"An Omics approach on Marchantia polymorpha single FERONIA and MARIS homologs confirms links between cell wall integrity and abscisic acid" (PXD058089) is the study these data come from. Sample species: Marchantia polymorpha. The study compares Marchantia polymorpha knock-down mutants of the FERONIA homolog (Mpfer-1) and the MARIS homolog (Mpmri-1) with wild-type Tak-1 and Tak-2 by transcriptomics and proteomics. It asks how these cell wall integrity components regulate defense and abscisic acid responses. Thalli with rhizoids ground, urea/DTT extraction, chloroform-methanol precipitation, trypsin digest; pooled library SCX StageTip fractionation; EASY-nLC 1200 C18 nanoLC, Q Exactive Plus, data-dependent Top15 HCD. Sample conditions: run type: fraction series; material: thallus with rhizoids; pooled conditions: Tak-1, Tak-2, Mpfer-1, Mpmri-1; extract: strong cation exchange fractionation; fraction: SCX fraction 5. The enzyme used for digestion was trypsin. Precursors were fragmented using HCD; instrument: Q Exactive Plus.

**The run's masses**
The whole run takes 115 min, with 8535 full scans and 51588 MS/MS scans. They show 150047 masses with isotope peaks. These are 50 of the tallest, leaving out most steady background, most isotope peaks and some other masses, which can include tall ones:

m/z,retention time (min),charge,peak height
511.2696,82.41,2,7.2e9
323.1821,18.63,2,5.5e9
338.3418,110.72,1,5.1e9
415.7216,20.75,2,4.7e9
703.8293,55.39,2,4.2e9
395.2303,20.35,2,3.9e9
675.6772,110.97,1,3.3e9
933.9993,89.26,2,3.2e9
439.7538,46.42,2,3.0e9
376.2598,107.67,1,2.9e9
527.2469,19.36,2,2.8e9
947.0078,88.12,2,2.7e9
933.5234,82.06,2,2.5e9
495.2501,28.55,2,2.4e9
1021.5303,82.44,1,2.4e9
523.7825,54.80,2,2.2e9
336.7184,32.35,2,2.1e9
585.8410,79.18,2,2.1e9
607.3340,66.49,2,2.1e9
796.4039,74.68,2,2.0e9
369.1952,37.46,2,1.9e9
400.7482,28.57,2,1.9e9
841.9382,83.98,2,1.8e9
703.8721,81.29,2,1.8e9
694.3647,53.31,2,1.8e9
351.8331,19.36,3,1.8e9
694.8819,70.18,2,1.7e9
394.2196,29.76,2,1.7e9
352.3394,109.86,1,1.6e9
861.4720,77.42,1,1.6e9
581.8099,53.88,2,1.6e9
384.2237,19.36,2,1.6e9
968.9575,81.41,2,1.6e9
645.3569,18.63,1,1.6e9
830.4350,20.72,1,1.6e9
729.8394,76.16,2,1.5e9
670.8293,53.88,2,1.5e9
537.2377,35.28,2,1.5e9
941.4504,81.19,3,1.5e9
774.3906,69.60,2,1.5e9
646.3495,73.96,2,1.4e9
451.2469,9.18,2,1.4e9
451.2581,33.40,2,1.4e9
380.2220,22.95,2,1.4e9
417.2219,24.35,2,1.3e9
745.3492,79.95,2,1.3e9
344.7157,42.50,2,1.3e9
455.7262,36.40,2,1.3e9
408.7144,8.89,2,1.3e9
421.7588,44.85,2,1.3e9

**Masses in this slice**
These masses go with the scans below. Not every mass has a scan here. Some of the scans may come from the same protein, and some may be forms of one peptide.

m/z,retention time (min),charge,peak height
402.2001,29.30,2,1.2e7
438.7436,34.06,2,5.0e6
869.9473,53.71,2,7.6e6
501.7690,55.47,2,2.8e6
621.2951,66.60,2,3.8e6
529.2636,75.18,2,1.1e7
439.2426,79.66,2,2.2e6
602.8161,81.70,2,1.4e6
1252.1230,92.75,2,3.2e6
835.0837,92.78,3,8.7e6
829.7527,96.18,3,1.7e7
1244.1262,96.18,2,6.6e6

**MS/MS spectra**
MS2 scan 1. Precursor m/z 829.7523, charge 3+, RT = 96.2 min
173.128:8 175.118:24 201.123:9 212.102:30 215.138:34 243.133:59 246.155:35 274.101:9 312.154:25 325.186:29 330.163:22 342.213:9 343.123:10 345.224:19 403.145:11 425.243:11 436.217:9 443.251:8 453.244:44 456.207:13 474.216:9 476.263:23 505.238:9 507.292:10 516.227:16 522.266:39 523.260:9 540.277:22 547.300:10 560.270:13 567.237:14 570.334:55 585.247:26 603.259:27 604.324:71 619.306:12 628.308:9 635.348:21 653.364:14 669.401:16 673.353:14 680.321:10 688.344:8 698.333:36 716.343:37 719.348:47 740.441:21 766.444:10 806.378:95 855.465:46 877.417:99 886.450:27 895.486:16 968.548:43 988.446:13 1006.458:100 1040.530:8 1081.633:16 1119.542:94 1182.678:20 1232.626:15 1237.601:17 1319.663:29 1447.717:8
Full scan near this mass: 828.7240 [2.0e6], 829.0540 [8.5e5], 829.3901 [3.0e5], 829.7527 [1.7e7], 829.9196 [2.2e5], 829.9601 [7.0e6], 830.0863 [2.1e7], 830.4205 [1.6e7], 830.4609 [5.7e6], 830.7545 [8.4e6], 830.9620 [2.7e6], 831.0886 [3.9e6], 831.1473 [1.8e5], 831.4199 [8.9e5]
Peak assignments:
- 175.118: y1
- 246.155: y2
- 345.224: y3
- 476.263: y4
- 547.300: y5
- 604.324: y6
- 719.348: y7
- 806.378: y8
- 877.417: y9
- 1006.458: y10
- 1119.542: y11
- 560.270: y11 2+
- 1232.626: y12
- 1319.663: y13
- 1447.717: y14
- 886.450: y17 2+
- 243.133: b2
- 330.163: b3
- 516.227: b5
- 603.259: b6
- 716.343: b7
- 1040.530: b10
- 988.446: y10-H2O
- 312.154: b3-H2O
- 585.247: b6-H2O
- 698.333: b7-H2O
- 1237.601: b12-H2O
- 215.138: a2
- 688.344: a7
- 173.128: SI-CO internal
- 201.123: SI internal
- 212.102: PN internal
- 274.101: SAD internal
- 325.186: IPN internal
- 403.145: ESAD internal
- 443.251: SILE internal
- 453.244: PNLQ internal
- 540.277: PNLQS internal
Matches: {"IESADSIPNLQSILEASDGAMVAR": "99%"}
Source protein: Pyruvate kinase (Mp_7g00420, A0AAF6BUR0)
Another precursor seems to contribute: DTLFTLIDAVPAQVR, 2+, precursor 829.96. Ions: y5 570.334, y6 669.401, y7 740.441, y8 855.465, y9 968.548, y10 1081.633, y11 1182.678

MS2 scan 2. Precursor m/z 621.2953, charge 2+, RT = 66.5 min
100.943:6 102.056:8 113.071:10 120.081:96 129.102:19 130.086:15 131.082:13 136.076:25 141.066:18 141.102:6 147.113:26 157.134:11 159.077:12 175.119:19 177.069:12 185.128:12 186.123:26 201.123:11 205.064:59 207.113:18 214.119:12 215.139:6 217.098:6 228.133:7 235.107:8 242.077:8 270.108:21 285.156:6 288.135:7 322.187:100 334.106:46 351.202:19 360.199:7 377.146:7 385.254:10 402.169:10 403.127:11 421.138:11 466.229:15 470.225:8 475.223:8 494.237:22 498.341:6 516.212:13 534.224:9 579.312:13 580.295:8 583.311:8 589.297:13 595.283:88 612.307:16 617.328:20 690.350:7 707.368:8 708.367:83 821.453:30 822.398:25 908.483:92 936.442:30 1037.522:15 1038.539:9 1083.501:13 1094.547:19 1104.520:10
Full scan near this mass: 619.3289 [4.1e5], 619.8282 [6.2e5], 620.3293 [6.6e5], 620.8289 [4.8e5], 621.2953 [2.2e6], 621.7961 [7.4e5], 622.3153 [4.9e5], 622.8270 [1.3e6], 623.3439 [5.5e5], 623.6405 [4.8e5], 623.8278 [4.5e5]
Peak assignments:
- 175.119: y1
- 322.187: y2
- 494.237: y4
- 595.283: y5
- 708.367: y6
- 821.453: y7
- 908.483: y8
- 1037.522: y9
- 1094.547: y10
- 205.064: b2
- 334.106: b3
- 421.138: b4
- 534.224: b5
- 690.350: y6-H2O
- 141.066: b2-CH4SO
- 270.108: b3-CH4SO
- 403.127: b4-H2O
- 470.225: b5-CH4SO
- 516.212: b5-H2O
- 583.311: b6-CH4SO
- 177.069: a2
- 589.297: precursor-CH4SO 2+
- 131.082: TG-CO internal
- 159.077: TG internal
- 201.123: SL internal
- 215.139: IT internal
- 102.056: imm E
- 120.081: imm F
Matches: {"M[Oxidation]GESLITGDFR": "99%"}
Source protein: mRNA decay factor PAT1 domain-containing protein (AXG93_1860s1070, A0A176VEC5)

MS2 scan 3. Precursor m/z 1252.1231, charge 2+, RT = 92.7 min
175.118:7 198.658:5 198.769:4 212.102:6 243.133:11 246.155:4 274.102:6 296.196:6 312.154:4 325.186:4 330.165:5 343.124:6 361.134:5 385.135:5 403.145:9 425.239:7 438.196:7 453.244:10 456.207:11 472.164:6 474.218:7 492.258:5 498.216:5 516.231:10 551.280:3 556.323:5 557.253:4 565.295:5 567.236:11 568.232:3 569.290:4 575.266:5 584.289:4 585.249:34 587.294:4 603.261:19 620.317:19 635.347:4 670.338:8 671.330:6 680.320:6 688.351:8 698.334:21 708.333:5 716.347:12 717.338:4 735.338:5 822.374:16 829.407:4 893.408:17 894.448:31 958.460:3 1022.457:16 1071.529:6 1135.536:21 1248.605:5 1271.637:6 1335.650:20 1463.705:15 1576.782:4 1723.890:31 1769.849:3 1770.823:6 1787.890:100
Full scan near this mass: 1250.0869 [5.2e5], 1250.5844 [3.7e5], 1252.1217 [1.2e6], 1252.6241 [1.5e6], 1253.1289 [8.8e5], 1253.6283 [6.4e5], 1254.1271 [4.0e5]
Compared with scan 1, this peptide measures about 16.00 Da heavier. Recurring here: that scan's b2, b3, b5, b6, b7, y1 and y2. Moved by the same mass: that scan's y4 to 492.258, y6 to 620.317, y7 to 735.338, y8 to 822.374, y9 to 893.408.
Peak assignments:
- 175.118: y1
- 246.155: y2
- 492.258: y4
- 620.317: y6
- 735.338: y7
- 822.374: y8
- 893.408: y9
- 1022.457: y10
- 1135.536: y11
- 1248.605: y12
- 1335.650: y13
- 1463.705: y14
- 1576.782: y15
- 1787.890: y17
- 894.448: y17 2+
- 243.133: b2
- 330.165: b3
- 516.231: b5
- 603.261: b6
- 716.347: b7
- 717.338: y7-H2O
- 829.407: y9-CH4SO
- 958.460: y10-CH4SO
- 1723.890: y17-CH4SO
- 312.154: b3-H2O
- 498.216: b5-H2O
- 585.249: b6-H2O
- 698.334: b7-H2O
- 575.266: a6
- 688.351: a7
- 212.102: PN internal
- 274.102: SAD internal
- 325.186: IPN internal
- 361.134: SADS internal
- 403.145: ESAD internal
- 453.244: PNLQ internal
Matches: {"IESADSIPNLQSILEASDGAM[Oxidation]VAR": "99%"}
Source protein: Pyruvate kinase (Mp_7g00420, A0AAF6BUR0)

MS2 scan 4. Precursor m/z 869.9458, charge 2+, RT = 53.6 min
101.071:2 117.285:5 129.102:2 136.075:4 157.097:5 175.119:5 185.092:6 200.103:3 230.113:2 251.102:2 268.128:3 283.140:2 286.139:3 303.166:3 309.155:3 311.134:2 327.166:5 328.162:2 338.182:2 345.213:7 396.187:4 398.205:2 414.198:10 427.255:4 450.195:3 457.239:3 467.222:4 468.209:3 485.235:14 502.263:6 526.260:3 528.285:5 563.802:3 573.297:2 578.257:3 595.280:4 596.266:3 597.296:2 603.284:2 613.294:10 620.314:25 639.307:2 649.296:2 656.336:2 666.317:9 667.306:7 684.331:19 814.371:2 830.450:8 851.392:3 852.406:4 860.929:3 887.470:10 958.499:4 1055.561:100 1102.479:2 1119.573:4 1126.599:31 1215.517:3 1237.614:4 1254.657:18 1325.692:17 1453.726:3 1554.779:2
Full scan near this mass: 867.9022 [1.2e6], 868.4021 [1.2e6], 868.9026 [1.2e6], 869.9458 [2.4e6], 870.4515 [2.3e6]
Peak assignments:
- 175.119: y1
- 338.182: y2
- 620.314: y5
- 830.450: y7
- 887.470: y8
- 958.499: y9
- 1055.561: y10
- 528.285: y10 2+
- 1126.599: y11
- 563.802: y11 2+
- 1254.657: y12
- 1325.692: y13
- 185.092: b2
- 286.139: b3
- 414.198: b4
- 485.235: b5
- 613.294: b6
- 684.331: b7
- 1119.573: b12
- 603.284: y5-NH3
- 268.128: b3-H2O
- 396.187: b4-H2O
- 467.222: b5-H2O
- 468.209: b5-NH3
- 595.280: b6-H2O
- 596.266: b6-NH3
- 666.317: b7-H2O
- 667.306: b7-NH3
- 157.097: a2
- 457.239: a5
- 656.336: a7
- 200.103: QA internal
- 230.113: TQ internal
- 283.140: PGQ internal
- 309.155: PTQ-H2O internal
- 327.166: PTQ internal
- 328.162: QAQ internal
- 398.205: PTQA internal
- 526.260: PTQAQ internal
- 597.296: PTQAQA internal
- 101.071: imm Q
- 136.075: imm Y
Matches: {"SPTQAQAPAGPLPGQYR": "99%"}
Source protein: mRNA decay factor PAT1 domain-containing protein (AXG93_1860s1070, A0A176VEC5)

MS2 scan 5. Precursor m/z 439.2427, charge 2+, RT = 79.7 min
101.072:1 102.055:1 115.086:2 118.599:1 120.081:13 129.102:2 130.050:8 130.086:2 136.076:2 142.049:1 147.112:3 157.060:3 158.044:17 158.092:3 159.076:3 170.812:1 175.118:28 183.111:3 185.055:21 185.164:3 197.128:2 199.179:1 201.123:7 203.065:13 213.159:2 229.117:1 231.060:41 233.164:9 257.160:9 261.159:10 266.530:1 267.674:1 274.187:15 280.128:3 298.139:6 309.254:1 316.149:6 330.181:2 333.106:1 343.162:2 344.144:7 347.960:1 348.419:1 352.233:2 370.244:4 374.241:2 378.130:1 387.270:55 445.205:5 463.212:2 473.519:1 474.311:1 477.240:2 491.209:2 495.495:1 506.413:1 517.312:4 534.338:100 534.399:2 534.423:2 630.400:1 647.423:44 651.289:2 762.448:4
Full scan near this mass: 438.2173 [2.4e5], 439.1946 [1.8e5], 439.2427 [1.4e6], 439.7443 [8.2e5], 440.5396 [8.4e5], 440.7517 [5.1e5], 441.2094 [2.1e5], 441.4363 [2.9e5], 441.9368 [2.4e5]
Peak assignments:
- 175.118: y1
- 387.270: y3
- 534.338: y4
- 267.674: y4 2+
- 647.423: y5
- 762.448: y6
- 231.060: b2
- 344.144: b3
- 491.209: b4
- 158.092: y1-NH3
- 370.244: y3-NH3
- 517.312: y4-NH3
- 630.400: y5-NH3
- 203.065: a2
- 316.149: a3
- 185.164: VL-CO internal
- 201.123: DL-CO internal
- 213.159: VL internal
- 229.117: DL internal
- 233.164: LF-CO internal
- 261.159: LF internal
- 120.081: imm F
Matches: {"DDLFVLR": "40%", "DDLVFLR": "30%"}

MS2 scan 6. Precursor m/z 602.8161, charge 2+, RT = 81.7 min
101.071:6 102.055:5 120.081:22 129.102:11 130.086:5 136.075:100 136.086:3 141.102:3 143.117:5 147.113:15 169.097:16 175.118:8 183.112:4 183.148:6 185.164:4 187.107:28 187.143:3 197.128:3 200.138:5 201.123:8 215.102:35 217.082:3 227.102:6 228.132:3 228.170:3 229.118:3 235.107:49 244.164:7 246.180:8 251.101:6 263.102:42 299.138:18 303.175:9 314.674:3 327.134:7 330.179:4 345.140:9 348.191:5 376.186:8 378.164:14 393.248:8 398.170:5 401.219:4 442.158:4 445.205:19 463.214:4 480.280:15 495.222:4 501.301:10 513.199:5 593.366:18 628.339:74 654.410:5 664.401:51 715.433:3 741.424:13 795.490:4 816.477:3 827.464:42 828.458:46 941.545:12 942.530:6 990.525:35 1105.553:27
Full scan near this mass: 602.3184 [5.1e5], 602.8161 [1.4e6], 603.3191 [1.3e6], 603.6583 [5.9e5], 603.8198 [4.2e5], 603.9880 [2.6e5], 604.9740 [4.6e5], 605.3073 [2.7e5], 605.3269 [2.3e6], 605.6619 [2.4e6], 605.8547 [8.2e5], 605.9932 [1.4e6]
Peak assignments:
- 147.113: y1
- 246.180: y2
- 393.248: y3
- 480.280: y4
- 593.366: y5
- 664.401: y6
- 827.464: y7
- 990.525: y8
- 1105.553: y9
- 215.102: b2
- 378.164: b3
- 129.102: y1-H2O
- 130.086: y1-NH3
- 228.170: y2-H2O
- 187.107: a2
- 183.112: LS-H2O internal
- 201.123: LS internal
- 235.107: YA internal
- 299.138: YY-CO internal
- 327.134: YY internal
- 348.191: YAL internal
- 398.170: YYA internal
- 442.158: DYY internal
- 513.199: DYYA internal
- 120.081: imm F
- 136.075: imm Y
Matches: {"VDYYALSFVK": "99%"}
Source protein: Pyruvate kinase (Mp_7g00420, A0AAF6BUR0)

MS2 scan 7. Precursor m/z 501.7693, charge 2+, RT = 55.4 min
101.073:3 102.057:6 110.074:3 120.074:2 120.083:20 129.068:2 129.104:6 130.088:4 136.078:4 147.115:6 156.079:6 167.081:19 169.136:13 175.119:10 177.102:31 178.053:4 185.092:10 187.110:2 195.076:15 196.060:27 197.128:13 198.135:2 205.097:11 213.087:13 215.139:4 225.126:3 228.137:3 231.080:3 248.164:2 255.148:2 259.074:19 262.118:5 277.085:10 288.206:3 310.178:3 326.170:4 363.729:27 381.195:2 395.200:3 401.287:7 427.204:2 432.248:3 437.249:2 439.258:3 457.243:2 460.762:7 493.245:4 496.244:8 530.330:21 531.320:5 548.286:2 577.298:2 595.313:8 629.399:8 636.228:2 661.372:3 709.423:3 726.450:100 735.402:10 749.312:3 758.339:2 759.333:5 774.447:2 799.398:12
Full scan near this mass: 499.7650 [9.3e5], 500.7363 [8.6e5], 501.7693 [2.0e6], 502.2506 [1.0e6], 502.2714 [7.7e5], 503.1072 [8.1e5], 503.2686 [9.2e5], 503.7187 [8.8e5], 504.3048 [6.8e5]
Peak assignments:
- 175.119: y1
- 288.206: y2
- 401.287: y3
- 530.330: y4
- 629.399: y5
- 726.450: y6
- 363.729: y6 2+
- 437.249: y7 2+
- 277.085: b2
- 709.423: y6-NH3
- 213.087: b2-CH4SO
- 259.074: b2-H2O
- 326.170: PVE internal
- 439.258: PVEL internal
Matches: {"EM[Oxidation]PVELLR": "99%"}
Source protein: mRNA decay factor PAT1 domain-containing protein (AXG93_1860s1070, A0A176VEC5)
Another precursor seems to contribute: GFGFVTM[Oxidation]TK, 2+, precursor 502.25. Ions: b2 205.097, b3 262.118, y4 496.244, y5 595.313, y7 799.398

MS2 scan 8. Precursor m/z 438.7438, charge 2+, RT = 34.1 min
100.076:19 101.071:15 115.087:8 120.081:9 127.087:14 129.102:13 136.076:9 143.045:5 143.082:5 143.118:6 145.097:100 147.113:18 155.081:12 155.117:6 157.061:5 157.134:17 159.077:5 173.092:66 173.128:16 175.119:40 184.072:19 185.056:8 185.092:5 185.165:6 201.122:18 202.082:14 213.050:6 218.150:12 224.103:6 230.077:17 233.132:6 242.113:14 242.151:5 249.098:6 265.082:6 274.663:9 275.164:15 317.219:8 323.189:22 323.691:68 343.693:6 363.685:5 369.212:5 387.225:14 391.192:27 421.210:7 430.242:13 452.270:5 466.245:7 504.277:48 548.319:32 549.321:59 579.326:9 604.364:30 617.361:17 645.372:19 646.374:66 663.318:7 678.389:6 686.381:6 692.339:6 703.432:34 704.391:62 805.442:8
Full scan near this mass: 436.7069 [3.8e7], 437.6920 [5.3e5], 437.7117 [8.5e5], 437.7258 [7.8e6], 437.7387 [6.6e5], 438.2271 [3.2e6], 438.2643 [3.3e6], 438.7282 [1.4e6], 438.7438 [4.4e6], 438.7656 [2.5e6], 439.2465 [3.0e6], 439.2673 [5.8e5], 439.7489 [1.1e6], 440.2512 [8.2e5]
Peak assignments:
- 175.119: y1
- 391.192: y3
- 504.277: y4
- 617.361: y5
- 704.391: y6
- 805.442: y7
- 173.092: b2
- 686.381: y6-H2O
- 343.693: y6-H2O 2+
- 155.081: b2-H2O
- 242.113: b3-H2O
- 145.097: a2
Matches: {"ATSLLTDR": "99%"}
Source protein: mRNA decay factor PAT1 domain-containing protein (AXG93_1860s1070, A0A176VEC5)

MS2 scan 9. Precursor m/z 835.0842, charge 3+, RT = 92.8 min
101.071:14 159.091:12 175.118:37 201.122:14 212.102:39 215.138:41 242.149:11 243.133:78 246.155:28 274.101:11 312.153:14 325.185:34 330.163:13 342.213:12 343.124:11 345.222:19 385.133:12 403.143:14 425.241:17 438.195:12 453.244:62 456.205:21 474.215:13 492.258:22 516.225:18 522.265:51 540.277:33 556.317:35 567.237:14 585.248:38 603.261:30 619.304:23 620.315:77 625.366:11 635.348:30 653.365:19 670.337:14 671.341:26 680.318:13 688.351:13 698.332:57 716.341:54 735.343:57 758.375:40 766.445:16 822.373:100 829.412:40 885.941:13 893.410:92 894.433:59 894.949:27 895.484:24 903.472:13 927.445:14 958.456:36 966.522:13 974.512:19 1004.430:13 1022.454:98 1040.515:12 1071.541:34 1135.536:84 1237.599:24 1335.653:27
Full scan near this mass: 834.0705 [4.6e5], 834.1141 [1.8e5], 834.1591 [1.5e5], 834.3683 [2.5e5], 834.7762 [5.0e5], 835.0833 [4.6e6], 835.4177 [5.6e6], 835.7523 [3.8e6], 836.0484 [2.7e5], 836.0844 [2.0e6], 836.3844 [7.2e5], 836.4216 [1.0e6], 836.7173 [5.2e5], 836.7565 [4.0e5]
The same neutral mass as scan 3, at another charge and at about the same time. Shared peaks include that scan's y4, y6, y7, y8, y9, y10, y11 and y13.
Peak assignments:
- 175.118: y1
- 246.155: y2
- 345.222: y3
- 492.258: y4
- 620.315: y6
- 735.343: y7
- 822.373: y8
- 893.410: y9
- 1022.454: y10
- 1135.536: y11
- 1335.653: y13
- 243.133: b2
- 330.163: b3
- 516.225: b5
- 603.261: b6
- 716.341: b7
- 927.445: b9
- 1040.515: b10
- 556.317: y6-CH4SO
- 671.341: y7-CH4SO
- 758.375: y8-CH4SO
- 829.412: y9-CH4SO
- 958.456: y10-CH4SO
- 1071.541: y11-CH4SO
- 885.941: y17-NH3 2+
- 312.153: b3-H2O
- 585.248: b6-H2O
- 698.332: b7-H2O
- 1237.599: b12-H2O
- 215.138: a2
- 688.351: a7
- 201.122: SI internal
- 212.102: PN internal
- 242.149: LQ internal
- 274.101: SAD internal
- 325.185: IPN internal
- 403.143: ESAD internal
- 453.244: PNLQ internal
- 540.277: PNLQS internal
- 101.071: imm Q
Matches: {"IESADSIPNLQSILEASDGAM[Oxidation]VAR": "99%"}
Source protein: Pyruvate kinase (Mp_7g00420, A0AAF6BUR0)

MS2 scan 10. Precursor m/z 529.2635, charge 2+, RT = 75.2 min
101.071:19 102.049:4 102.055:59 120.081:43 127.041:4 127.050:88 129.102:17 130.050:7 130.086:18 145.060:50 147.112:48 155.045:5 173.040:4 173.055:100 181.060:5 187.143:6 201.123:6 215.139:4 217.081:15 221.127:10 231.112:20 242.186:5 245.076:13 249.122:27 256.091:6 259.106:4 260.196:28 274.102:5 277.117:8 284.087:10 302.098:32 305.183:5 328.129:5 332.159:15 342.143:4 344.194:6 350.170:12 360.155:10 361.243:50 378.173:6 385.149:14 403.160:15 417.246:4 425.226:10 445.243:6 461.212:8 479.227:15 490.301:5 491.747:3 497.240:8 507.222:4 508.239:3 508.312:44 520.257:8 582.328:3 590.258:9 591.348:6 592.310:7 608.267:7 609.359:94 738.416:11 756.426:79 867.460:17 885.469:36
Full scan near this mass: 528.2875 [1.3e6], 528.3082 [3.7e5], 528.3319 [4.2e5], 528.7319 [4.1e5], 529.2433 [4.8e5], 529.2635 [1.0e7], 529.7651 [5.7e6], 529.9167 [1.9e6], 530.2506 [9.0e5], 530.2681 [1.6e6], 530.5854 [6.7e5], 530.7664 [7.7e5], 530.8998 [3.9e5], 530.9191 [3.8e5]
Peak assignments:
- 147.112: y1
- 260.196: y2
- 361.243: y3
- 508.312: y4
- 609.359: y5
- 305.183: y5 2+
- 756.426: y6
- 885.469: y7
- 173.055: b2
- 302.098: b3
- 129.102: y1-H2O
- 130.086: y1-NH3
- 242.186: y2-H2O
- 490.301: y4-H2O
- 591.348: y5-H2O
- 738.416: y6-H2O
- 867.460: y7-H2O
- 491.747: y8-H2O 2+
- 155.045: b2-H2O
- 284.087: b3-H2O
- 145.060: a2
- 274.102: a3
- 520.257: precursor-H2O 2+
- 187.143: TI-CO internal
- 215.139: TI internal
- 217.081: DE-CO internal
- 221.127: FT-CO internal
- 231.112: FT-H2O internal
- 245.076: DE internal
- 249.122: FT internal
- 259.106: EF-H2O internal
- 277.117: EF internal
- 332.159: TFT-H2O internal
- 350.170: TFT internal
- 497.240: FTFT internal
- 102.055: imm E
- 120.081: imm F
Matches: {"GDEFTFTIK": "99%"}
Source protein: Pyruvate kinase (Mp_7g00420, A0AAF6BUR0)

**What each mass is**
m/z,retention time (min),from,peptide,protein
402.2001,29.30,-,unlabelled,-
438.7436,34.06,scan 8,ATSLLTDR,mRNA decay factor PAT1 domain-containing protein (A0A176VEC5)
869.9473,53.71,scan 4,SPTQAQAPAGPLPGQYR,mRNA decay factor PAT1 domain-containing protein (A0A176VEC5)
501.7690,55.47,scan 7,EM[Oxidation]PVELLR,mRNA decay factor PAT1 domain-containing protein (A0A176VEC5)
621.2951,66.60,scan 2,M[Oxidation]GESLITGDFR,mRNA decay factor PAT1 domain-containing protein (A0A176VEC5)
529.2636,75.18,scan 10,GDEFTFTIK,Pyruvate kinase (A0AAF6BUR0)
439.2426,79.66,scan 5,DDLFVLR (only a guess),-
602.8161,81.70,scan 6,VDYYALSFVK,Pyruvate kinase (A0AAF6BUR0)
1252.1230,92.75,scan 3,IESADSIPNLQSILEASDGAM[Oxidation]VAR,Pyruvate kinase (A0AAF6BUR0)
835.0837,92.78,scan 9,IESADSIPNLQSILEASDGAM[Oxidation]VAR,Pyruvate kinase (A0AAF6BUR0)
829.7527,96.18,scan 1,IESADSIPNLQSILEASDGAMVAR,Pyruvate kinase (A0AAF6BUR0)
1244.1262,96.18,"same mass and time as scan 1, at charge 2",IESADSIPNLQSILEASDGAMVAR,Pyruvate kinase (A0AAF6BUR0)

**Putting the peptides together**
- Scans 1, 3, 6, 9 and 10: 3 peptides of Pyruvate kinase (Mp_7g00420, A0AAF6BUR0). These scans cover residues 208-216, 305-314 and 339-362 of its 603 residues.
- Scans 2, 4, 7 and 8: 4 peptides of mRNA decay factor PAT1 domain-containing protein (AXG93_1860s1070, A0A176VEC5). These scans cover residues 412-428, 541-551, 909-916 and 976-983 of its 1026 residues.